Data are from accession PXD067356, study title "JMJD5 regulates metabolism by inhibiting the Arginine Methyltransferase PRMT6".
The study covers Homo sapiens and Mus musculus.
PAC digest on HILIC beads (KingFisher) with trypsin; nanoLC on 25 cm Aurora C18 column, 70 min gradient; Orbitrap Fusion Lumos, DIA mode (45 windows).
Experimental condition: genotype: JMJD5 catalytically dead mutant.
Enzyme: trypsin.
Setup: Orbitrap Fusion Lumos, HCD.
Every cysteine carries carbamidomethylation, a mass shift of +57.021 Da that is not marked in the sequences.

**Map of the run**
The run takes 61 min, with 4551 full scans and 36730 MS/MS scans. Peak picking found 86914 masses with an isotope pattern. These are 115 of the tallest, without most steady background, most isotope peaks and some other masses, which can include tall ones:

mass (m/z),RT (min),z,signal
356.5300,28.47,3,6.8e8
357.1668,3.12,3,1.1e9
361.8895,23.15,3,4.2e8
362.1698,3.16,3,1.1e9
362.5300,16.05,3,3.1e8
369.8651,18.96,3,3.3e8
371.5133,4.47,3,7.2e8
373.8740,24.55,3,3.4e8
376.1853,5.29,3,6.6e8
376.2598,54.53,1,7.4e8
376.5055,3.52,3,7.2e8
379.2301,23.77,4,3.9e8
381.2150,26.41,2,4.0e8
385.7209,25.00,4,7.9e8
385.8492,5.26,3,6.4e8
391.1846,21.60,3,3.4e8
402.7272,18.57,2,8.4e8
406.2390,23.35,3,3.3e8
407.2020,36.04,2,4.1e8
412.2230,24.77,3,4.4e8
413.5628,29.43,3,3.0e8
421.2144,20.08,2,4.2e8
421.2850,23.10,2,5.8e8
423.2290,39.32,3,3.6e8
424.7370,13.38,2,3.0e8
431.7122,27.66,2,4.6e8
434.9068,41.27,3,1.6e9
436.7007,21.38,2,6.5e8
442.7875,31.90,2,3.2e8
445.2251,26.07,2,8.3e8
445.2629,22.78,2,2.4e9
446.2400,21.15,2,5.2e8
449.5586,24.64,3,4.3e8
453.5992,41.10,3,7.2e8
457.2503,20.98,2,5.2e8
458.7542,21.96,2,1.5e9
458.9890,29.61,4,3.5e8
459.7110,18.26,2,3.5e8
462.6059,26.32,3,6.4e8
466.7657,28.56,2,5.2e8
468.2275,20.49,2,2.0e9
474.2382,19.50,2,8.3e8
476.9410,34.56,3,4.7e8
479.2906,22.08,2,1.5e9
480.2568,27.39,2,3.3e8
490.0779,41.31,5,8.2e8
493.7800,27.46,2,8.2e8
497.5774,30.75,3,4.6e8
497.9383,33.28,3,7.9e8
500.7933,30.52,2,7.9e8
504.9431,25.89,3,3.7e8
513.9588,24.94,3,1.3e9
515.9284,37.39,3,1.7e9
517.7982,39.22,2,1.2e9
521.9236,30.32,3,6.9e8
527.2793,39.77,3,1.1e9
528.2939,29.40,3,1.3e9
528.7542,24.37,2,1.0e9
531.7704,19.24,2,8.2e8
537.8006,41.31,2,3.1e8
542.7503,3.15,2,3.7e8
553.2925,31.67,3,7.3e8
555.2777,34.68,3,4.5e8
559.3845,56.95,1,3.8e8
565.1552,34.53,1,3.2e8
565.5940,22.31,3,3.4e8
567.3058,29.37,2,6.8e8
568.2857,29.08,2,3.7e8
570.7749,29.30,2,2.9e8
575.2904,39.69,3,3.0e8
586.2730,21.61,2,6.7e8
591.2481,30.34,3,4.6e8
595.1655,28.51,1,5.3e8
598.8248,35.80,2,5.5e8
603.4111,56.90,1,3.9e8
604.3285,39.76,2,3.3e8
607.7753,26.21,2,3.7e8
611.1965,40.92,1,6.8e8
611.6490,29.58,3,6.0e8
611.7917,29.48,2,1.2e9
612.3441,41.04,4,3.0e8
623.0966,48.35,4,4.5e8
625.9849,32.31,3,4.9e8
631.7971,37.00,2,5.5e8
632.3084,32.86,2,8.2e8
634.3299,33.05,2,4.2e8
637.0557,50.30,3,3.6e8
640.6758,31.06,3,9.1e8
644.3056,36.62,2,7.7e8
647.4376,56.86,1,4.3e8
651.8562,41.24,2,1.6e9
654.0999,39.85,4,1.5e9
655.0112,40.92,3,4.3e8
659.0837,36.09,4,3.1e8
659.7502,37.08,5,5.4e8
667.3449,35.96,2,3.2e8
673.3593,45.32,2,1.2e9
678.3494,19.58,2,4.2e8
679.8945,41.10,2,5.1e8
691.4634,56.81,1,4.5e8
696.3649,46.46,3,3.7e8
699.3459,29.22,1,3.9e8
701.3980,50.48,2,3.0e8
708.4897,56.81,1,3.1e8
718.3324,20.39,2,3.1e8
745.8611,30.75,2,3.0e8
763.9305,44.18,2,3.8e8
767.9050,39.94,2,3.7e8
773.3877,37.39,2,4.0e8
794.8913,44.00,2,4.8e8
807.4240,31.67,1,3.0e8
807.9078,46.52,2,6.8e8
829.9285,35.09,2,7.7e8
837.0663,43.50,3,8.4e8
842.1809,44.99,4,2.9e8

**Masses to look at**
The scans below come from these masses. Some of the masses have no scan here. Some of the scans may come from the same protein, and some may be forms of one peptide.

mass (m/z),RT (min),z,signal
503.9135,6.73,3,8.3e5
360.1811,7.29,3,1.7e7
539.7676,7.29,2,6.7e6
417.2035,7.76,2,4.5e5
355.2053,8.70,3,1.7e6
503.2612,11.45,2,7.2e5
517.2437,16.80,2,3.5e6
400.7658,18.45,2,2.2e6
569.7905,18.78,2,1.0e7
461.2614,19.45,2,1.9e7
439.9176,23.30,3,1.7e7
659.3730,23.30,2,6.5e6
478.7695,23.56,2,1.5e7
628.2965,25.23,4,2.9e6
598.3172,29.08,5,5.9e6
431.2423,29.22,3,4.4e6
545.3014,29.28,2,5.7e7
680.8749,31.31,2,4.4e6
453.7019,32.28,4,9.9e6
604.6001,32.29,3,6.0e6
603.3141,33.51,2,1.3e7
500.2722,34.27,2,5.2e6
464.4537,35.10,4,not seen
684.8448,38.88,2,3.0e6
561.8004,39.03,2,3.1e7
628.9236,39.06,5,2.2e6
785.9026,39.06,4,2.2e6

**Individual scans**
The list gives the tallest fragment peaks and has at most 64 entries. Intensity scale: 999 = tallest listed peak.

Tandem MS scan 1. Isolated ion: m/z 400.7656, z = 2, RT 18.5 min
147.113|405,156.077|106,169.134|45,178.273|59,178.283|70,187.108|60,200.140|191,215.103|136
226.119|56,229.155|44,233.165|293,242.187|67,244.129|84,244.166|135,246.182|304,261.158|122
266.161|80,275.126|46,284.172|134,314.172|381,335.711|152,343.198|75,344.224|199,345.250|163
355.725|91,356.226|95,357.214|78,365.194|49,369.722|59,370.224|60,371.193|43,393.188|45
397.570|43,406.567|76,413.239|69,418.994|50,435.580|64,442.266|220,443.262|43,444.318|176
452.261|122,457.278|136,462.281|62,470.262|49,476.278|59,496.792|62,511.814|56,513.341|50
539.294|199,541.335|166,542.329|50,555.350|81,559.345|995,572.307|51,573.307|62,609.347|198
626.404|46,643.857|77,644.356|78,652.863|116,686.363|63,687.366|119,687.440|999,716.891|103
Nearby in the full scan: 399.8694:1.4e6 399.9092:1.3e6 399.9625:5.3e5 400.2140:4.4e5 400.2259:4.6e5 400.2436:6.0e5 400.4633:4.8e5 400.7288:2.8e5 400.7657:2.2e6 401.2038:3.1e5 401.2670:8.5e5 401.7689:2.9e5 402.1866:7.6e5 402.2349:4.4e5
Interpreted peaks:
y1+: 147.113
internal DV-CO: 187.108
internal DV: 215.103
y2-NH3+: 229.155
b2+: 242.187
internal KD: 244.129
y2+: 246.182
internal DVV: 314.172
y6-NH3++: 335.711
internal KDV: 343.198
y6++: 344.224
y3+: 345.250
b3+: 357.214
internal DVVV: 413.239
internal KDVV: 442.266
y4+: 444.318
y5-H2O+: 541.335
b5+: 555.350
y5+: 559.345
y6+: 687.440
Best match: IKDVVVK - very strong
From: Tubulin monoglutamylase TTLL4 (TTLL4, Q14679)

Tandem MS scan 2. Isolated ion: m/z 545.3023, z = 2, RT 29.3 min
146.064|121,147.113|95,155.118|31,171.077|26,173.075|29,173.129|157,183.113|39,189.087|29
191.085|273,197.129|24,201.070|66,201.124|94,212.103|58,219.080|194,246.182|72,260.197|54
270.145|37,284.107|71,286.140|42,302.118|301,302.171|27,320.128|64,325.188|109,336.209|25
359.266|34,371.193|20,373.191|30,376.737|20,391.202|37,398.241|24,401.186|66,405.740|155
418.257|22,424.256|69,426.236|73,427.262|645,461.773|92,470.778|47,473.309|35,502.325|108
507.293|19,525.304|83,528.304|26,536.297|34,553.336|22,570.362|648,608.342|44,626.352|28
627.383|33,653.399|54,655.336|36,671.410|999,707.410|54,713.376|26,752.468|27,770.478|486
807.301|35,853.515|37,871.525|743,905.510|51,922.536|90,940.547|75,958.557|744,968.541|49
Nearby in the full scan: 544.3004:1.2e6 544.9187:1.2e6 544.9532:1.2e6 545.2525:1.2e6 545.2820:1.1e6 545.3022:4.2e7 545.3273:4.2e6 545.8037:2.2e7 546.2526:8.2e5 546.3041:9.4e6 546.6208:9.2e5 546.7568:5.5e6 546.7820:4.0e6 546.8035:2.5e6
Interpreted peaks:
y1+: 147.113
internal ST-H2O: 171.077
internal TV-CO: 173.129
internal TV-H2O: 183.113
internal ST: 189.087
a2+: 191.085
b2-H2O+: 201.070
internal TV: 201.124
internal PN: 212.103
b2+: 219.080
y2+: 246.182
b3-H2O+: 302.118
internal TVT: 302.171
b3+: 320.128
internal PNI: 325.188
y6++: 336.209
y3+: 359.266
y7-H2O++: 376.737
b4-H2O+: 401.186
internal PNIV: 424.256
internal TPNI: 426.236
y8-H2O++: 427.262
y9-H2O++: 470.778
y4+: 473.309
precursor-H2O++: 536.297
y5-NH3+: 553.336
y5+: 570.362
y6-H2O+: 653.399
y6+: 671.410
y7-H2O+: 752.468
y7+: 770.478
y8-H2O+: 853.515
y8+: 871.525
y9-H2O+: 940.547
y9+: 958.557
Best match: MSTVTPNIVK - very strong
From: Tubulin monoglutamylase TTLL4 (TTLL4, Q14679)

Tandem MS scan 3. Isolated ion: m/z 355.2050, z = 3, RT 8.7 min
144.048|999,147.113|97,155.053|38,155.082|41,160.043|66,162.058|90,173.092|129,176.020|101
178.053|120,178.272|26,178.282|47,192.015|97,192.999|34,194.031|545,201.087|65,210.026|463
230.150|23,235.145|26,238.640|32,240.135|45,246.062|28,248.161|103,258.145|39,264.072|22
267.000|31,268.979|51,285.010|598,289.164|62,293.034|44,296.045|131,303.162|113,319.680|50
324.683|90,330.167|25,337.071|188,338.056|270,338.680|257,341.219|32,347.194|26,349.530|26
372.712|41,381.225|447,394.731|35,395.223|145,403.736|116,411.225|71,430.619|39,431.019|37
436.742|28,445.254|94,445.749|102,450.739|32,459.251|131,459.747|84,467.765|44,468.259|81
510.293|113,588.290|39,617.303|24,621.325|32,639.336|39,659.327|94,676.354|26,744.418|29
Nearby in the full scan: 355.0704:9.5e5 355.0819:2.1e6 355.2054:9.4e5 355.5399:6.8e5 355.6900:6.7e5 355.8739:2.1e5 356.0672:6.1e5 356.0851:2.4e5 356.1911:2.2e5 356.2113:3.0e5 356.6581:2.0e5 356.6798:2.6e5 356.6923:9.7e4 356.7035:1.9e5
Interpreted peaks:
y1+: 147.113
y4++: 230.150
b3++: 238.640
y2-NH3+: 258.145
b4++: 303.162
b5-NH3++: 330.167
b5++: 338.680
precursor-NH3+++: 349.530
b6++: 395.223
b7-NH3++: 450.739
b7++: 459.251
b4-NH3+: 588.290
b5-NH3+: 659.327
b5+: 676.354
Best match: RYREAIQK - strong
From: Tetratricopeptide repeat protein 33 (TTC33, Q6PID6)

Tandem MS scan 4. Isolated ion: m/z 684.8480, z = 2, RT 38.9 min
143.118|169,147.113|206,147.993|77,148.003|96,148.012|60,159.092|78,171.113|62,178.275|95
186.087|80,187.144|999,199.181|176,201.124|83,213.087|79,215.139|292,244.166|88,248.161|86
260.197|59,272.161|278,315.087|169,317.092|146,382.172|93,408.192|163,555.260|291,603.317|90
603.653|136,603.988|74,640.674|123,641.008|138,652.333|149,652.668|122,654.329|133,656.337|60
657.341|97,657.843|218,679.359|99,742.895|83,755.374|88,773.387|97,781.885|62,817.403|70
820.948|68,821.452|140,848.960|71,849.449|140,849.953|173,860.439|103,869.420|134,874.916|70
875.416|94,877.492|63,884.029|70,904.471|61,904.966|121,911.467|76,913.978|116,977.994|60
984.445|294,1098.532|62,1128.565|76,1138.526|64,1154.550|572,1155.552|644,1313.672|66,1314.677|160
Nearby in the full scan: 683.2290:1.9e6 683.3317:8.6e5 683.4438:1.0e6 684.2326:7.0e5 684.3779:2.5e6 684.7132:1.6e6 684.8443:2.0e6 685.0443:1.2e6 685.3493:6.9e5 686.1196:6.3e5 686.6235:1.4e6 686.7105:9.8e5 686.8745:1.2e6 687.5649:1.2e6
Interpreted peaks:
y1+: 147.113
a2+: 187.144
b2+: 215.139
a3+: 244.166
y2+: 248.161
b3+: 272.161
y3+: 408.192
y4+: 555.260
y5+: 654.329
y6+: 755.374
y7+: 869.420
y8+: 984.445
y10+: 1154.550
y10+ isotope: 1155.552
Best match: TLGLDNTVFCTK - very strong
From: Tubulin monoglutamylase TTLL4 (TTLL4, Q14679)

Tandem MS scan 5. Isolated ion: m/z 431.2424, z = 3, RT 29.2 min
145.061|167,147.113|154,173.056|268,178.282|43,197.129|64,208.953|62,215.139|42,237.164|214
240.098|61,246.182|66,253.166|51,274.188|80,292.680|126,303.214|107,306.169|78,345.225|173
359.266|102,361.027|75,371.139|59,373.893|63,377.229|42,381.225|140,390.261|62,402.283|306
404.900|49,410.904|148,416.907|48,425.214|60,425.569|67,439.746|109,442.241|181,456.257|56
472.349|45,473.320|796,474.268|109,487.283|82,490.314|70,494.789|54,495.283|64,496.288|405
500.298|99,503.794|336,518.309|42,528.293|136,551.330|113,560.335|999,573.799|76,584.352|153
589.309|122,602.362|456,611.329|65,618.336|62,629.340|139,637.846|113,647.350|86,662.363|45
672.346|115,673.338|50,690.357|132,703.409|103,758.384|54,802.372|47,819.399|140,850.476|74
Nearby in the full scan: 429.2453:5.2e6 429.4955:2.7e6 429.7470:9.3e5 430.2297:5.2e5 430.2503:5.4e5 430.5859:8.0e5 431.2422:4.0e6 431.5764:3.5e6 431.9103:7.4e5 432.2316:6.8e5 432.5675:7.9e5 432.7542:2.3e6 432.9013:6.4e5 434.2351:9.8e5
Interpreted peaks:
a1+: 145.061
y1+: 147.113
b1+: 173.056
y4++: 237.164
y5-H2O++: 292.680
y2+: 303.214
y9+++: 373.893
y3+: 402.283
b3-NH3+: 425.214
precursor-NH3+++: 425.569
b3+: 442.241
internal EAVR: 456.257
y4+: 473.320
y8-H2O++: 494.789
y8-NH3++: 495.283
y8++: 503.794
internal IRFT: 518.309
y9-H2O++: 551.330
y9++: 560.335
y5-H2O+: 584.352
b4+: 589.309
y5+: 602.362
a5+: 662.363
b5-H2O+: 672.346
b5+: 690.357
y6+: 703.409
b6-NH3+: 802.372
b6+: 819.399
y7+: 850.476
Best match: (carb)-EIRFTEAVRK - strong
From: Tubulin monoglutamylase TTLL4 (TTLL4, Q14679)

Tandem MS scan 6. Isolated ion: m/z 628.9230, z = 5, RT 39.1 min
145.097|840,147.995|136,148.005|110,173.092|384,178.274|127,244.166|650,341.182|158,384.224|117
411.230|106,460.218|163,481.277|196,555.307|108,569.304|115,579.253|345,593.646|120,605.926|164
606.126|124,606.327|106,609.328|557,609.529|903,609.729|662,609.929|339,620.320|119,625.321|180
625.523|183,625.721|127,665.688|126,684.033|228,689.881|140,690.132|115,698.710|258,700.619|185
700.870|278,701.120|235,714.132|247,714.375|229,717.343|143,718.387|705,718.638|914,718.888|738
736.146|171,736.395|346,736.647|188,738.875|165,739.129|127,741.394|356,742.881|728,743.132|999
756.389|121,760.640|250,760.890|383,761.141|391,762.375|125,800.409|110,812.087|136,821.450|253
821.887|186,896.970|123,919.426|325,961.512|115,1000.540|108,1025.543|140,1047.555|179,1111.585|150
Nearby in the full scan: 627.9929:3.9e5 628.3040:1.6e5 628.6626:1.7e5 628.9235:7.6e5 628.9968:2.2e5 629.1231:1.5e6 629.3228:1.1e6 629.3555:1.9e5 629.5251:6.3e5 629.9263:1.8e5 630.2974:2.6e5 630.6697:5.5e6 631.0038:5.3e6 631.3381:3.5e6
Interpreted peaks:
a2+: 145.097
b2+: 173.092
y2+: 244.166
internal PDK: 341.182
y4-H3PO4+: 384.224
y8-H3PO4++: 411.230
y8++: 460.218
y5-H3PO4+: 481.277
b11++: 569.304
y5+: 579.253
precursor-H3PO4^5: 609.328
precursor-H3PO4^5 isotope: 609.529
precursor-H3PO4^5 2nd isotope: 609.729
precursor-H3PO4^5 3rd isotope: 609.929
precursor-H2O^5: 625.321
precursor-NH3^5: 625.523
precursor-NH3^5 isotope: 625.721
b18+++: 665.688
b19+++: 698.710
b20+++: 741.394
y20+++: 762.375
b22+++: 812.087
y8-H3PO4+: 821.450
y16-H3PO4++: 896.970
y8+: 919.426
b10+: 1000.540
b19++: 1047.555
b20++: 1111.585
Best match: TADSLRVLSGHLMQTRDLVQPDKPAS(ph)PK - strong
From: Zinc finger CCCH domain-containing protein 14 (ZC3H14, Q6PJT7)

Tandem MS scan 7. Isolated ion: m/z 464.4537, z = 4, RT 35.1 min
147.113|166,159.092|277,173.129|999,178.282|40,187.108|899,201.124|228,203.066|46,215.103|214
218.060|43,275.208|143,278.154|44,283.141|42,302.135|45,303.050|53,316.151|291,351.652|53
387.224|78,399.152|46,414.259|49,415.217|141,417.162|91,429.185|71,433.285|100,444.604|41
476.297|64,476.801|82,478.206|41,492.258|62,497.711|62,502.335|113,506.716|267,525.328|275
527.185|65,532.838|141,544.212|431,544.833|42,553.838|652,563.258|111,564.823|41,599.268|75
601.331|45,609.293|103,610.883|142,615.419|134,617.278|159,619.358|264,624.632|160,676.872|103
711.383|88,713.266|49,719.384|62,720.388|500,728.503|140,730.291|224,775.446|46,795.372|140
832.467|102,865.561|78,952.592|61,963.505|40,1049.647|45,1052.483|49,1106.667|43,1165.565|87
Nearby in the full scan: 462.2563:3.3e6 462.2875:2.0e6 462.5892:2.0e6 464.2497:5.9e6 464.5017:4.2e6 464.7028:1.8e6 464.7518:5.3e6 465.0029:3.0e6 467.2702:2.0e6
Interpreted peaks:
y1+: 147.113
imm(W): 159.092
y2+: 278.154
y3+: 415.217
b3+: 429.185
y7++: 478.206
y8++: 506.716
b4-NH3+: 527.185
b4+: 544.212
y9++: 563.258
y5+: 609.293
b5-NH3+: 713.266
b5+: 730.291
y6+: 795.372
Best match: (carb)-RNDDWLGCWGHHMK - strong
From: Tubulin monoglutamylase TTLL4 (TTLL4, Q14679)

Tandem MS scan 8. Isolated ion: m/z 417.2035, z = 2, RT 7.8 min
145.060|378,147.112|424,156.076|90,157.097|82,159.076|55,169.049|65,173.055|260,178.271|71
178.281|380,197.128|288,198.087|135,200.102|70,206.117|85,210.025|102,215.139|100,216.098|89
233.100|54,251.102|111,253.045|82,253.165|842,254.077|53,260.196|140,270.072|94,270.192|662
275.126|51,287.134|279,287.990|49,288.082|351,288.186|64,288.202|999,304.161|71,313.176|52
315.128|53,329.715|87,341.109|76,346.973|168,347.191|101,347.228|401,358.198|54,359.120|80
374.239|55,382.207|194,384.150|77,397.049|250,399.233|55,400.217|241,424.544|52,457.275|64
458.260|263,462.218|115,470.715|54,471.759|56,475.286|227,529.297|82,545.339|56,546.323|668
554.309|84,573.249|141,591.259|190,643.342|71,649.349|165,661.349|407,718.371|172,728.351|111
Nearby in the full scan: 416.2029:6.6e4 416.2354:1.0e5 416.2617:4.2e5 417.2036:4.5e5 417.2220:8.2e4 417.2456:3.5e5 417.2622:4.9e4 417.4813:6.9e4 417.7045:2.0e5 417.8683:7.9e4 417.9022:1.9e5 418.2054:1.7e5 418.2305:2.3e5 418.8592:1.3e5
Interpreted peaks:
a2+: 145.060
y1+: 147.112
b2+: 173.055
y2+: 260.196
b3-H2O+: 270.072
internal AQS: 287.134
b3+: 288.082
internal DAQ: 315.128
b4-H2O+: 341.109
y3+: 347.228
b4+: 359.120
internal AQSL: 400.217
y4-H2O+: 457.275
y4-NH3+: 458.260
y4+: 475.286
y5-NH3+: 529.297
y5+: 546.323
y6-H2O+: 643.342
y6+: 661.349
y7+: 718.371
Best match: DGDAQSLK - very strong
From: Ubiquitin carboxyl-terminal hydrolase 15 (USP15, Q9Y4E8)

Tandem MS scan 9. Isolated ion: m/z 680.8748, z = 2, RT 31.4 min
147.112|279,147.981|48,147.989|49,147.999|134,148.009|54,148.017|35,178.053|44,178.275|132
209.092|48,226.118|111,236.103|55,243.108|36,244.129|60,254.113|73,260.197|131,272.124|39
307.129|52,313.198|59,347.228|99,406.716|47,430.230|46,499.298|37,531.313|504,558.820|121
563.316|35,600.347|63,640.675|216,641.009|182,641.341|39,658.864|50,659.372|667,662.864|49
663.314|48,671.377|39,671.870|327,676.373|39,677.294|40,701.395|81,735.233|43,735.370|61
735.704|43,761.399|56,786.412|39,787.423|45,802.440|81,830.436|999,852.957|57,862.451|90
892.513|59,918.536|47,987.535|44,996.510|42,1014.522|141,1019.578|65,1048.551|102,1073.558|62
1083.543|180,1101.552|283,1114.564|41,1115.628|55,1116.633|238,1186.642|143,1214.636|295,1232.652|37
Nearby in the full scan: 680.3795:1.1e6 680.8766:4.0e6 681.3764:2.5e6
Interpreted peaks:
y1+: 147.112
internal PSS-H2O: 254.113
y2+: 260.197
internal PSS: 272.124
b2+: 313.198
y3+: 347.228
b7-H2O++: 406.716
b4+: 499.298
y5+: 531.313
b5+: 600.347
precursor-H2O++: 671.870
b6+: 701.395
y7+: 761.399
a7+: 802.440
b7+: 830.436
y8+: 862.451
b9-H2O+: 996.510
b9+: 1014.522
y10+: 1048.551
a10+: 1073.558
b10-H2O+: 1083.543
b10+: 1101.552
y11-H2O+: 1186.642
b11+: 1214.636
Best match: (carb)-LRSVTTEPSSLK - moderate
From: Zinc finger CCCH domain-containing protein 14 (ZC3H14, Q6PJT7), if the peptide is right

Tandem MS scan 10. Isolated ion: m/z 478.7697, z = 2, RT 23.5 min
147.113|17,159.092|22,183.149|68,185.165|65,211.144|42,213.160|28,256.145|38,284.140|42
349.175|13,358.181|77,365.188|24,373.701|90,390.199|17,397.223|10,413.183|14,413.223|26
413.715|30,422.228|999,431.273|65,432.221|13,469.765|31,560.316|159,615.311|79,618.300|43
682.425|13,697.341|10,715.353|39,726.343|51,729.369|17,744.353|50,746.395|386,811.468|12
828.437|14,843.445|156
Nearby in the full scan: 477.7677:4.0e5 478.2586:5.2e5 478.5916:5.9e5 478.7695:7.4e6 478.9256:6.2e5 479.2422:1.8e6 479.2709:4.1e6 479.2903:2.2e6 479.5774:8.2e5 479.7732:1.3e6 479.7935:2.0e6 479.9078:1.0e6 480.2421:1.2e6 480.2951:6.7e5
Interpreted peaks:
y1+: 147.113
imm(W): 159.092
a2+: 183.149
b2+: 211.144
internal PW-CO: 256.145
internal PW: 284.140
y5-NH3++: 365.188
y5++: 373.701
b3+: 397.223
internal PWE: 413.183
y6-H2O++: 413.223
y6-NH3++: 413.715
y6++: 422.228
y3+: 431.273
precursor-H2O++: 469.765
y4+: 560.316
internal PWEQR: 697.341
y5-NH3+: 729.369
y5+: 746.395
y6+: 843.445
Best match: LPWEQRK - very strong
From: Tubulin monoglutamylase TTLL4 (TTLL4, Q14679)

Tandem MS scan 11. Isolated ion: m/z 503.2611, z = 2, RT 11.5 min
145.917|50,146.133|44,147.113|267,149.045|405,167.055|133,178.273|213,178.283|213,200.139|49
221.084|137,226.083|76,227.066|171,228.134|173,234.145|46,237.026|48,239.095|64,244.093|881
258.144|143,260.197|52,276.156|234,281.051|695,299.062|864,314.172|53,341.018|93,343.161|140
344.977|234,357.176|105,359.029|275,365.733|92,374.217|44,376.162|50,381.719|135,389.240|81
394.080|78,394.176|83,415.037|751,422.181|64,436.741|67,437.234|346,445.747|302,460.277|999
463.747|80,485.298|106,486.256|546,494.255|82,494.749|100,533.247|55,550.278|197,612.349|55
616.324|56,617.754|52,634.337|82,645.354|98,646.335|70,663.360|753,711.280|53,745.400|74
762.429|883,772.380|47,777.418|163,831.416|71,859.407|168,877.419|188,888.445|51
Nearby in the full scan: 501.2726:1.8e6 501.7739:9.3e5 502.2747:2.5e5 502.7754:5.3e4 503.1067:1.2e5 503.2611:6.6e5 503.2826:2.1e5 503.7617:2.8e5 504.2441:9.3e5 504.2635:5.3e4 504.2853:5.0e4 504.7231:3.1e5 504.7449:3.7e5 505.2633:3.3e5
Interpreted peaks:
y1+: 147.113
b2-H2O+: 226.083
b2-NH3+: 227.066
y2+: 234.145
b2+: 244.093
b3+: 343.161
y3-H2O+: 376.162
y6++: 381.719
y3+: 394.176
y7-H2O++: 436.741
y7-NH3++: 437.234
y7++: 445.747
precursor-H2O++: 494.255
precursor-NH3++: 494.749
y4-NH3+: 533.247
y4+: 550.278
b5+: 612.349
y5-H2O+: 645.354
y5-NH3+: 646.335
y5+: 663.360
y6-NH3+: 745.400
y6+: 762.429
b6+: 772.380
a7+: 831.416
b7+: 859.407
Best match: DQVLRCSK - very strong
From: Exosome complex component RRP45 (EXOSC9, Q06265)

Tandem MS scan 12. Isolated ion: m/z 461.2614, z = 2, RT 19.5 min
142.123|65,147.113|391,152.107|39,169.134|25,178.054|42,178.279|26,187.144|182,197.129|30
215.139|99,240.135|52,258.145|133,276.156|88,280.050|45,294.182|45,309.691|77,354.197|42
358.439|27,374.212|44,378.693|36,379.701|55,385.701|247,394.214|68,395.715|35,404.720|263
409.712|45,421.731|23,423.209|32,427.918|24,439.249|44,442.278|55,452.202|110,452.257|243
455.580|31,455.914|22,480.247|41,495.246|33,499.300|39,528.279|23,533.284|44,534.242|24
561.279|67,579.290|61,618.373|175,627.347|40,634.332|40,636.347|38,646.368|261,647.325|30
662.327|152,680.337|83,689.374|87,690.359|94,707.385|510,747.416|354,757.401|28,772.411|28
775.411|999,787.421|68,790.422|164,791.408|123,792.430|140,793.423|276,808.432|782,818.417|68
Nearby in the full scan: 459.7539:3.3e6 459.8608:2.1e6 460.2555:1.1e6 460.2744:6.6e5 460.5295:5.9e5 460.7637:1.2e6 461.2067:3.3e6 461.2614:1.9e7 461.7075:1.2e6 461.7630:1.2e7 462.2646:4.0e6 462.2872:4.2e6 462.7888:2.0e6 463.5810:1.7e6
Interpreted peaks:
y1+: 147.113
a2+: 187.144
b2-H2O+: 197.129
b2+: 215.139
y2-H2O+: 258.145
y2+: 276.156
y6++: 354.197
y7-H2O++: 395.715
y7++: 404.720
b4+: 442.278
precursor-H2O++: 452.257
y4+: 480.247
b5+: 499.300
a6+: 618.373
y5+: 636.347
b6+: 646.368
y6-H2O+: 689.374
y6-NH3+: 690.359
y6+: 707.385
a7+: 747.416
b7-H2O+: 757.401
b7+: 775.411
y7-H2O+: 790.422
y7-NH3+: 791.408
y7+: 808.432
Best match: LTARGFEK - very strong
From: Tubulin monoglutamylase TTLL4 (TTLL4, Q14679)

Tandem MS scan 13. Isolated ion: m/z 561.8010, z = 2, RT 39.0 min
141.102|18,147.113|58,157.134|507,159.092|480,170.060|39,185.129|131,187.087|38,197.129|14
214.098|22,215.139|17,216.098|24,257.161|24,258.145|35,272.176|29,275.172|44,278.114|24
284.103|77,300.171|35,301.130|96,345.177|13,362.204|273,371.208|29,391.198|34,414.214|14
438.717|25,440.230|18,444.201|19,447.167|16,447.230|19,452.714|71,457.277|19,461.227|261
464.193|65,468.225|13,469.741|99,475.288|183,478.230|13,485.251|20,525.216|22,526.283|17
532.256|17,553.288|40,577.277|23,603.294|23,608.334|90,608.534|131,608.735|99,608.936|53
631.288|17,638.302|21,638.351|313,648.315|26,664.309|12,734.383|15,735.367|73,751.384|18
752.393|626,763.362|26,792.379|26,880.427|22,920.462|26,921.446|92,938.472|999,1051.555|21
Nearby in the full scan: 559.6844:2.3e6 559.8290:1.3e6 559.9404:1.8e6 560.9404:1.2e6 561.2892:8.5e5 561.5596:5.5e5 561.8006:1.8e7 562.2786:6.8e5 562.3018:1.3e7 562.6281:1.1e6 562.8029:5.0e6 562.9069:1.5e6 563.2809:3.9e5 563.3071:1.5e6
Interpreted peaks:
y1+: 147.113
a2+: 157.134
imm(W): 159.092
b2+: 185.129
internal SQ: 216.098
y2-H2O+: 257.161
y2-NH3+: 258.145
internal LW-CO: 272.176
y2+: 275.172
internal NY: 278.114
internal LW: 300.171
internal WN: 301.130
y3-NH3+: 345.177
y3+: 362.204
b3+: 371.208
internal NYL: 391.198
internal LWN: 414.214
y4-H2O+: 457.277
y7-NH3++: 461.227
internal WNY: 464.193
b4-NH3+: 468.225
y7++: 469.741
y4+: 475.288
internal NYLS: 478.230
b4+: 485.251
y8++: 526.283
precursor-NH3++: 553.288
internal LWNY: 577.277
b5-NH3+: 631.288
y5+: 638.351
b5+: 648.315
y6-H2O+: 734.383
y6-NH3+: 735.367
y6+: 752.393
y7-H2O+: 920.462
y7-NH3+: 921.446
y7+: 938.472
y8+: 1051.555
Best match: ALWNYLSQK - very strong
From: Tubulin monoglutamylase TTLL4 (TTLL4, Q14679)
Apparently also in the isolation window: ELELLCSMK, charge 2, m/z 561.78; its peaks: y4+ 525.216, y5+ 638.302, y6+ 751.384, y7+ 880.427

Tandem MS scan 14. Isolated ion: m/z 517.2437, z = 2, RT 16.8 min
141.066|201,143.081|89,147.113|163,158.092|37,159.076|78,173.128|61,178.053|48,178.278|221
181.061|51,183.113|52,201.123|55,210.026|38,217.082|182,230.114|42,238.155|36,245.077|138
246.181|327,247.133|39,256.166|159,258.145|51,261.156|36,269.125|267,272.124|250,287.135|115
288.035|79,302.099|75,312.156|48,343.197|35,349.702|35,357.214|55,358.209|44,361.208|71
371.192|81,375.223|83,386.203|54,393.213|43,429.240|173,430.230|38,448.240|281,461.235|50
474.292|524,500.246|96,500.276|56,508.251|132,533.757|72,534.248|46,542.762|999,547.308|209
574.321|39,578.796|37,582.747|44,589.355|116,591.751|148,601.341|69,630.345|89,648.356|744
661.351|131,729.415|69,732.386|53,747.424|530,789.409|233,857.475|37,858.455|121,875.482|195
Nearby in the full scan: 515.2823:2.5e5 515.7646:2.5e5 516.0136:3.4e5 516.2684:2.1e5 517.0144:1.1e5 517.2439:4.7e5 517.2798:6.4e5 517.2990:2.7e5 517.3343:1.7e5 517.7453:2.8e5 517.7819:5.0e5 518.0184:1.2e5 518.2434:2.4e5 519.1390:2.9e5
Interpreted peaks:
y1+: 147.113
a2+: 217.082
b2+: 245.077
y2+: 261.156
b3+: 302.099
y8-H2O++: 386.203
y4+: 461.235
y5+: 574.321
y6+: 661.351
y7+: 732.386
y8+: 789.409
Best match: DEGASLAENK - strong
From: Tetratricopeptide repeat protein 33 (TTC33, Q6PID6)

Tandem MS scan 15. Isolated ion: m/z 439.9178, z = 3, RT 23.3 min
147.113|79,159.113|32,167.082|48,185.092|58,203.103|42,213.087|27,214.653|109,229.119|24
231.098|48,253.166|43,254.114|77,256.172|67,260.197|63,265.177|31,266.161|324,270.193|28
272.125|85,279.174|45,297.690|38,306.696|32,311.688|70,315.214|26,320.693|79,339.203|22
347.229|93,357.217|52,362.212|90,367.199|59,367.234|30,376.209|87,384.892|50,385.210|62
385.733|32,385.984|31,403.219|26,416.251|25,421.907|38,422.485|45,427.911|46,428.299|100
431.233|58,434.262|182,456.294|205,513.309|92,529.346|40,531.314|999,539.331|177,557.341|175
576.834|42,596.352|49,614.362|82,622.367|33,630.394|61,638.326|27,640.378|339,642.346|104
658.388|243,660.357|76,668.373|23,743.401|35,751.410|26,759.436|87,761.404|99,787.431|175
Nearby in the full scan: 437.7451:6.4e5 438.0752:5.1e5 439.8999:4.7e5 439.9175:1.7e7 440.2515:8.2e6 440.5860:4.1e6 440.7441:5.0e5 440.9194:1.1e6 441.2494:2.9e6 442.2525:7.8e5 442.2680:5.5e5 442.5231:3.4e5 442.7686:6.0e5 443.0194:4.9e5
Interpreted peaks:
y1+: 147.113
internal PS-H2O: 167.082
internal PS: 185.092
internal TT: 203.103
internal TE-H2O: 213.087
internal TE: 231.098
b2-NH3+: 253.166
internal PSS-H2O: 254.114
y2+: 260.197
y5++: 266.161
b2+: 270.193
internal PSS: 272.125
b5++: 279.174
b6-H2O++: 320.693
y3+: 347.229
b7-H2O++: 385.210
y4-H2O+: 416.251
a4+: 428.299
y4+: 434.262
b4+: 456.294
y5-H2O+: 513.309
a5+: 529.346
y5+: 531.314
b5-H2O+: 539.331
b5+: 557.341
a6+: 630.394
b6-H2O+: 640.378
y6-H2O+: 642.346
b6+: 658.388
y6+: 660.357
y7-H2O+: 743.401
a7+: 759.436
y7+: 761.404
b7+: 787.431
Best match: LRSVTTEPSSLK - very strong
From: Zinc finger CCCH domain-containing protein 14 (ZC3H14, Q6PJT7)

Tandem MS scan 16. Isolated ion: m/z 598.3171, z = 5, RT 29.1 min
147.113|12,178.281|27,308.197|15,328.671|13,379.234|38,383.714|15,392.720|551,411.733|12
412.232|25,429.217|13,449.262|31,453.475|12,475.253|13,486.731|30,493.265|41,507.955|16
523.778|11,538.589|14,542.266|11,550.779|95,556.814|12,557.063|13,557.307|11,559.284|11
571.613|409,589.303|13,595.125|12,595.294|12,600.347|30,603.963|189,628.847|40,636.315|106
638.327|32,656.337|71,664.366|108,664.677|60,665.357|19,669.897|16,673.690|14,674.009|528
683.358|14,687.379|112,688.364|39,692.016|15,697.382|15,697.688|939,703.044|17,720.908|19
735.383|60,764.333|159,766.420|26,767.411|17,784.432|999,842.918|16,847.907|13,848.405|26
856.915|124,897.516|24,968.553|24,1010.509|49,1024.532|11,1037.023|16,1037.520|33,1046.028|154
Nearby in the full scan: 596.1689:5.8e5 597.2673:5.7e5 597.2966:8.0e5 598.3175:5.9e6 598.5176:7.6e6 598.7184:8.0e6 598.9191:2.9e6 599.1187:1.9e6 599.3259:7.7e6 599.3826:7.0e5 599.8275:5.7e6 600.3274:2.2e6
Interpreted peaks:
y1+: 147.113
internal PPL: 308.197
internal PPLA: 379.234
y7-H2O++: 383.714
y7++: 392.720
internal PSAR: 412.232
y8++: 449.262
b14+++: 538.589
b15+++: 571.613
y5+: 600.347
b16+++: 603.963
b17+++: 636.315
internal PSARPE: 638.327
b18+++: 674.009
y6+: 687.379
b19+++: 697.688
b20+++: 735.383
b7+: 764.333
y7-H2O+: 766.420
y7-NH3+: 767.411
y7+: 784.432
b15-H2O++: 847.907
b15-NH3++: 848.405
b15++: 856.915
y8+: 897.516
y9+: 968.553
b18++: 1010.509
b19-H2O++: 1037.023
b19-NH3++: 1037.520
b19++: 1046.028
Best match: SNFSRGDERRHEAAVPPLAIPSARPEK - strong
From: Zinc finger CCCH domain-containing protein 14 (ZC3H14, Q6PJT7)

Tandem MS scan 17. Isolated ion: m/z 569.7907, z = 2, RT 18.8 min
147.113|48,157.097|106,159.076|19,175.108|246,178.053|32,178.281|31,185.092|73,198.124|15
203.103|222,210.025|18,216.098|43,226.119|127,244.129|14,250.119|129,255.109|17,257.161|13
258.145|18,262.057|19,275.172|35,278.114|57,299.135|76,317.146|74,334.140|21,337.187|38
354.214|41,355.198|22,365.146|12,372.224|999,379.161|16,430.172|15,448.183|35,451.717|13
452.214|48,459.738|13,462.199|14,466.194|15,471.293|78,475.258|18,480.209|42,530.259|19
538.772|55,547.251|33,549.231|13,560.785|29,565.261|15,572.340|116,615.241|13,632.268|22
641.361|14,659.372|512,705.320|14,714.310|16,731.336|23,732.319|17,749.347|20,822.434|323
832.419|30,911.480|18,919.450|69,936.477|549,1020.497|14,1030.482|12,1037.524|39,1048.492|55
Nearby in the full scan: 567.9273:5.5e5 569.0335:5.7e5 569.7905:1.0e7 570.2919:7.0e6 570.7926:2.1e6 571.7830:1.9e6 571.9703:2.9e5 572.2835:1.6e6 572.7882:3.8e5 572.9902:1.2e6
Interpreted peaks:
y1+: 147.113
a2+: 175.108
b2-H2O+: 185.092
internal PQ-CO: 198.124
b2+: 203.103
internal TN: 216.098
internal PQ: 226.119
internal NY-CO: 250.119
y2-H2O+: 257.161
y2-NH3+: 258.145
y2+: 275.172
internal NY: 278.114
b3-H2O+: 299.135
b3+: 317.146
y3-H2O+: 354.214
y3-NH3+: 355.198
internal NYS: 365.146
y3+: 372.224
internal TNY: 379.161
a4+: 452.214
y8-H2O++: 459.738
b4-H2O+: 462.199
internal TNYS: 466.194
y4+: 471.293
b4+: 480.209
b5-H2O+: 549.231
precursor-H2O++: 560.785
y5+: 572.340
y6-H2O+: 641.361
y6+: 659.372
b7-H2O+: 749.347
y7+: 822.434
y8-NH3+: 919.450
y8+: 936.477
y9-NH3+: 1020.497
y9+: 1037.524
Best match: TTNYSTVPQK - very strong
From: Zinc finger CCCH domain-containing protein 14 (ZC3H14, Q6PJT7)

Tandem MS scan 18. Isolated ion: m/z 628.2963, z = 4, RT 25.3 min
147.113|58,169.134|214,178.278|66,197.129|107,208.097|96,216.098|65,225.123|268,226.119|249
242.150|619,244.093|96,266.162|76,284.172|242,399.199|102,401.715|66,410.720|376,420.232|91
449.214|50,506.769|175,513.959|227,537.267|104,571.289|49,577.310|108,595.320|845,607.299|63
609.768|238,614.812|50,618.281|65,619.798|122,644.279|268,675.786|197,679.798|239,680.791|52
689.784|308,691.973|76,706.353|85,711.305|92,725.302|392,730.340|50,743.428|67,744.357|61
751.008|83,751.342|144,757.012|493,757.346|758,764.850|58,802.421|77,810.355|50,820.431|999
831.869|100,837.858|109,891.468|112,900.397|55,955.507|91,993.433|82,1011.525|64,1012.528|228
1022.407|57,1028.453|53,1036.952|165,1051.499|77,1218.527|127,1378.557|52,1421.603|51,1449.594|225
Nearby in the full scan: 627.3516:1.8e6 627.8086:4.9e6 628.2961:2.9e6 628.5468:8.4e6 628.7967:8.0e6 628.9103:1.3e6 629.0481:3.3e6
Interpreted peaks:
y1+: 147.113
internal PV-CO: 169.134
internal PV: 197.129
internal GGT: 216.098
b2-NH3+: 225.123
internal QP: 226.119
b2+: 242.150
y2-H2O+: 266.162
y2+: 284.172
y3+: 399.199
y7-H2O++: 401.715
y7++: 410.720
internal PVDH: 449.214
internal PQPVD: 537.267
y5-H2O+: 577.310
y5+: 595.320
internal PVSWH: 607.299
y6-NH3+: 706.353
y14-NH3++: 711.305
b14++: 730.340
internal PVSWHH: 744.357
y21+++: 757.012
y21+++ isotope: 757.346
y7-H2O+: 802.421
b15++: 810.355
y7+: 820.431
y16++: 831.869
y8+: 891.468
y17++: 900.397
y18++: 993.433
y19++: 1036.952
y9+: 1051.499
y14-NH3+: 1421.603
Best match: IQPVSWHHSGGTGDCAPQPVDHK - very strong
From: Tubulin monoglutamylase TTLL4 (TTLL4, Q14679)

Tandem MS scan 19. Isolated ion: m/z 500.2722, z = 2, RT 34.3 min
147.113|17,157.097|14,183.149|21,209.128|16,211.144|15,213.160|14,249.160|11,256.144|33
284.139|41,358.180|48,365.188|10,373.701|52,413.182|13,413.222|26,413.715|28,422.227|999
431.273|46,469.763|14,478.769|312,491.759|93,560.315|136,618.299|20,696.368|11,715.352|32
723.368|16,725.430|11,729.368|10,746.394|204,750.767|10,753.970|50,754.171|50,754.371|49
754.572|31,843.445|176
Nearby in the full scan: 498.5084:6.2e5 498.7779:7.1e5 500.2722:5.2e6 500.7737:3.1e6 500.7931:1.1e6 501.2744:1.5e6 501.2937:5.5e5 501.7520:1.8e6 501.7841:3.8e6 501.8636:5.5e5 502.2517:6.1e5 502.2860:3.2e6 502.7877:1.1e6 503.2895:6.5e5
Relative to scan 10, this peptide measures about 43.00 Da heavier. Recurring here: that scan's y1+, y3+, y4+, y5+, y5++, y6+ and y6++.
Interpreted peaks:
y1+: 147.113
b1+: 157.097
internal PW-CO: 256.144
internal PW: 284.139
y5-NH3++: 365.188
y5++: 373.701
internal PWE: 413.182
y6-H2O++: 413.222
y6-NH3++: 413.715
y6++: 422.227
y3+: 431.273
precursor-NH3++: 491.759
y4+: 560.315
y5-NH3+: 729.368
y5+: 746.394
y6+: 843.445
Best match: (carb)-LPWEQRK - strong
From: Tubulin monoglutamylase TTLL4 (TTLL4, Q14679)

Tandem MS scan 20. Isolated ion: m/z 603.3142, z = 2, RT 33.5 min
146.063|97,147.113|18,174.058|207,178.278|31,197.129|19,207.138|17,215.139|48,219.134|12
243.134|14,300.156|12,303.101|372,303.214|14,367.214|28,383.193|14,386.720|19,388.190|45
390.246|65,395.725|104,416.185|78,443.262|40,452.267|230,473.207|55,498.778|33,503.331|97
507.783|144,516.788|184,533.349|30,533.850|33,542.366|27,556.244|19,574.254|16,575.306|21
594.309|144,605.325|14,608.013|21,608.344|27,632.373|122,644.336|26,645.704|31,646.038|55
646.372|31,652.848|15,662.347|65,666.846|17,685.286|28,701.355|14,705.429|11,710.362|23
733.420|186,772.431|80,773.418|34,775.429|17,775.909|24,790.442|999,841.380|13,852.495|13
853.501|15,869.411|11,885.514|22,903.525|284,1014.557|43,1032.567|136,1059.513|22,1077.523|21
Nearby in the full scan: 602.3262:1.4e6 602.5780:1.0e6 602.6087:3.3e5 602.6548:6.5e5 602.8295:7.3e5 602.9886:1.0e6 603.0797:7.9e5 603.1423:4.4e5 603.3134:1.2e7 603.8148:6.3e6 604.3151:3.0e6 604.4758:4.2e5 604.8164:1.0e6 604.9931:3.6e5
Interpreted peaks:
a1+: 146.063
y1+: 147.113
b1+: 174.058
internal EI-CO: 215.139
internal EI: 243.134
internal EIG: 300.156
b2+: 303.101
y2+: 303.214
y6++: 367.214
y7-H2O++: 386.720
a3+: 388.190
y3+: 390.246
y7++: 395.725
b3+: 416.185
y8-H2O++: 443.262
y8++: 452.267
b4+: 473.207
y4+: 503.331
y9-H2O++: 507.783
y9++: 516.788
b5-H2O+: 556.244
b5+: 574.254
precursor-H2O++: 594.309
y5+: 632.373
b6-H2O+: 685.286
y6+: 733.420
y7-H2O+: 772.431
y7-NH3+: 773.418
y7+: 790.442
y8-H2O+: 885.514
y8+: 903.525
y9-H2O+: 1014.557
y9+: 1032.567
b9+: 1059.513
Best match: (ac)-MEIGTEISRK - very strong
From: Zinc finger CCCH domain-containing protein 14 (ZC3H14, Q6PJT7)
Apparently also in the isolation window: SNTHISNSLFYPLGKK, charge 3, m/z 602.66; its peaks: y5+ 542.366, y6+ 705.429, b8+ 841.380, y7+ 852.495

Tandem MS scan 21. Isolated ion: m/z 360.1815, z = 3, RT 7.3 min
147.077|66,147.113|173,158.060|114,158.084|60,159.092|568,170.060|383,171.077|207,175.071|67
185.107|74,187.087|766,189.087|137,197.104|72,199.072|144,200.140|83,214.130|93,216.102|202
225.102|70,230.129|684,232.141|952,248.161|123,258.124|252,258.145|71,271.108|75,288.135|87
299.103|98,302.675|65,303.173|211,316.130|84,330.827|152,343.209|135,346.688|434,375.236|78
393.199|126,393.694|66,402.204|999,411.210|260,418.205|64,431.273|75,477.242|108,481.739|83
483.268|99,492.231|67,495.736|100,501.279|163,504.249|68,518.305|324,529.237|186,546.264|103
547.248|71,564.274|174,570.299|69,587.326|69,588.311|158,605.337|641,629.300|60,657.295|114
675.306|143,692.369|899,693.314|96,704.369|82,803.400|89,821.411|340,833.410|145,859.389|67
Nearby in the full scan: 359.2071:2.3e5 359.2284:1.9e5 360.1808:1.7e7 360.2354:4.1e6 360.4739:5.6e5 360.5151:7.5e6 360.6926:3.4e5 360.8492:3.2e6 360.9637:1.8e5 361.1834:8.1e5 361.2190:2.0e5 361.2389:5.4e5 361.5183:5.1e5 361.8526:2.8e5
Interpreted peaks:
internal SS-CO: 147.077
y1+: 147.113
imm(W): 159.092
internal SS: 175.071
a2+: 230.129
b2+: 258.124
y2-NH3+: 258.145
internal WE-CO: 288.135
y5++: 303.173
internal WE: 316.130
y6++: 346.688
y7-H2O++: 402.204
y7++: 411.210
internal SSSR: 418.205
y3+: 431.273
y8-NH3++: 495.736
y4-NH3+: 501.279
y8++: 504.249
y4+: 518.305
y5-H2O+: 587.326
y5-NH3+: 588.311
y5+: 605.337
y6+: 692.369
y7-H2O+: 803.400
y7+: 821.411
Best match: AWESSSRQK - very strong
From: Tubulin monoglutamylase TTLL4 (TTLL4, Q14679)

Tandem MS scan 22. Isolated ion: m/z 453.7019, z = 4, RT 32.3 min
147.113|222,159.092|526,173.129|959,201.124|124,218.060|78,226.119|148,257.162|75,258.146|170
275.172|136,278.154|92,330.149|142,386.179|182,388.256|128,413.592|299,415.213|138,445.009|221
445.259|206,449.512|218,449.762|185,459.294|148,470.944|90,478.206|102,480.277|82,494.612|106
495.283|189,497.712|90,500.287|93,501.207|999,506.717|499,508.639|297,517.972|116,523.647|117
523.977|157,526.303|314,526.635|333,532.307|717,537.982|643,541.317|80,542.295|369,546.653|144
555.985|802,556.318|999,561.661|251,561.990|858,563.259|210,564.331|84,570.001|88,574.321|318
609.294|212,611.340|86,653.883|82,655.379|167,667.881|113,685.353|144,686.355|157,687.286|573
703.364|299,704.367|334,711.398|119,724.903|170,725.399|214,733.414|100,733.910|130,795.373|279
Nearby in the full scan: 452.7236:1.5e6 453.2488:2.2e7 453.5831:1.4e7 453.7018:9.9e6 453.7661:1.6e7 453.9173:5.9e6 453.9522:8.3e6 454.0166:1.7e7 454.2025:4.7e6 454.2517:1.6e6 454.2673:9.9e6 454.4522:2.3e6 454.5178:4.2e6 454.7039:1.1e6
Against scan 7, this peptide measures about 43.01 Da lighter. Shared peaks include scan 7's y1+, y2+, y3+, y5+, y6+, y7++, y8++ and y9++. Shifted by that mass: that scan's b3+ to 386.179, b4+ to 501.207, b5+ to 687.286.
Interpreted peaks:
y1+: 147.113
imm(W): 159.092
y2+: 278.154
b3+: 386.179
y3+: 415.213
y7++: 478.206
b4+: 501.207
y8++: 506.717
y9++: 563.259
y5+: 609.294
b5+: 687.286
y6+: 795.373
Best match: RNDDWLGCWGHHMK - very strong
From: Tubulin monoglutamylase TTLL4 (TTLL4, Q14679)

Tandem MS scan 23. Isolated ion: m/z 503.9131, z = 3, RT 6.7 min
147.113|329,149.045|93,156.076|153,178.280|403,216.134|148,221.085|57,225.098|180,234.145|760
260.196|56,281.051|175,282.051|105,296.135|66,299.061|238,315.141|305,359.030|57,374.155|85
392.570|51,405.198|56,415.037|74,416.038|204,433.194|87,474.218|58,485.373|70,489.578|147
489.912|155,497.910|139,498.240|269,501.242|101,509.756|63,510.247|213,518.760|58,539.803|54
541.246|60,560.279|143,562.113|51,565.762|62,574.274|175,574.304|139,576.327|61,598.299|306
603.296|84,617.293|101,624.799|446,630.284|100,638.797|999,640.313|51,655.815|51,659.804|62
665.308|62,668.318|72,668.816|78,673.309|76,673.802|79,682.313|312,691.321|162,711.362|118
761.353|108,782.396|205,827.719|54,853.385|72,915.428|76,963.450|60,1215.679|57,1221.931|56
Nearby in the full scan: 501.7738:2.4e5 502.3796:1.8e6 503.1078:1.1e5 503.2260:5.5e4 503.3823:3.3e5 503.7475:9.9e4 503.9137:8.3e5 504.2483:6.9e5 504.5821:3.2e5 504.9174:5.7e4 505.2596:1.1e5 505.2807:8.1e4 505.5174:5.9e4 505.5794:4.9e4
Interpreted peaks:
y1+: 147.113
y2-H2O+: 216.134
y2+: 234.145
b2+: 315.141
y4-NH3+: 474.218
precursor-H2O+++: 497.910
precursor-NH3+++: 498.240
b9-H2O++: 501.242
b9++: 510.247
b4-NH3+: 541.246
b10-NH3++: 565.762
b10++: 574.274
y11++: 598.299
b11-NH3++: 630.284
b11++: 638.797
b5-NH3+: 640.313
y12++: 655.815
y6+: 665.308
b12-H2O++: 673.309
b12-NH3++: 673.802
b12++: 682.313
y8+: 853.385
b8-NH3+: 915.428
Best match: (carb)-RDSRVSTSSQESK - strong
From: Zinc finger CCCH domain-containing protein 14 (ZC3H14, Q6PJT7)

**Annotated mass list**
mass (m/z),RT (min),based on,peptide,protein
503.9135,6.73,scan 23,(carb)-RDSRVSTSSQESK,ZC3H14
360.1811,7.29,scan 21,AWESSSRQK,TTLL4
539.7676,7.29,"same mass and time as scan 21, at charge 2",AWESSSRQK,TTLL4
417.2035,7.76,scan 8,DGDAQSLK,USP15
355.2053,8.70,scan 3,RYREAIQK,TTC33
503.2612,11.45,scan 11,DQVLRCSK,EXOSC9
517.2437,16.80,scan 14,DEGASLAENK,TTC33
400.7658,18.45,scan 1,IKDVVVK,TTLL4
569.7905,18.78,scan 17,TTNYSTVPQK,ZC3H14
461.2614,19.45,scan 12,LTARGFEK,TTLL4
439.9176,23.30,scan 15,LRSVTTEPSSLK,ZC3H14
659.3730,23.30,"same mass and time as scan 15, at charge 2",LRSVTTEPSSLK,ZC3H14
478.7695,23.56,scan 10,LPWEQRK,TTLL4
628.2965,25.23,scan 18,IQPVSWHHSGGTGDCAPQPVDHK,TTLL4
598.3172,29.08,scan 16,SNFSRGDERRHEAAVPPLAIPSARPEK,ZC3H14
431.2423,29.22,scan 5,(carb)-EIRFTEAVRK,TTLL4
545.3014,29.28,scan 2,MSTVTPNIVK,TTLL4
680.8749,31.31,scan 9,(carb)-LRSVTTEPSSLK (uncertain),"ZC3H14, if the peptide is right"
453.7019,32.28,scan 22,RNDDWLGCWGHHMK,TTLL4
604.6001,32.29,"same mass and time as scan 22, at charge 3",RNDDWLGCWGHHMK,TTLL4
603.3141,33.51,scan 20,(ac)-MEIGTEISRK,ZC3H14
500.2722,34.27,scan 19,(carb)-LPWEQRK,TTLL4
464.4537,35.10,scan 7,(carb)-RNDDWLGCWGHHMK,TTLL4
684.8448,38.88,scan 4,TLGLDNTVFCTK,TTLL4
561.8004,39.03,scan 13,ALWNYLSQK,TTLL4
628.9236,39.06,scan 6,TADSLRVLSGHLMQTRDLVQPDKPAS(ph)PK,ZC3H14
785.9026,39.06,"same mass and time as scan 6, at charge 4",TADSLRVLSGHLMQTRDLVQPDKPAS(ph)PK,ZC3H14

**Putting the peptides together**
- Scans 1, 2, 4, 5, 7, 10, 12, 13, 18, 19, 21 and 22: 10 peptides of Tubulin monoglutamylase TTLL4 (TTLL4, Q14679). These scans cover residues 247-269, 333-350, 406-417, 599-605, 611-620, 633-646, 709-717, 838-846 and 857-863 of its 1199 residues.
- Scans 3 and 14: 2 peptides of Tetratricopeptide repeat protein 33 (TTC33, Q6PID6). These scans cover residues 64-81 of its 262 residues.
- Scans 6, 15, 16, 17, 20 and 23: 6 peptides of Zinc finger CCCH domain-containing protein 14 (ZC3H14, Q6PJT7). These scans cover residues 1-10, 73-84, 100-139, 369-378 and 490-517 of its 736 residues. Scan 9 may belong here too.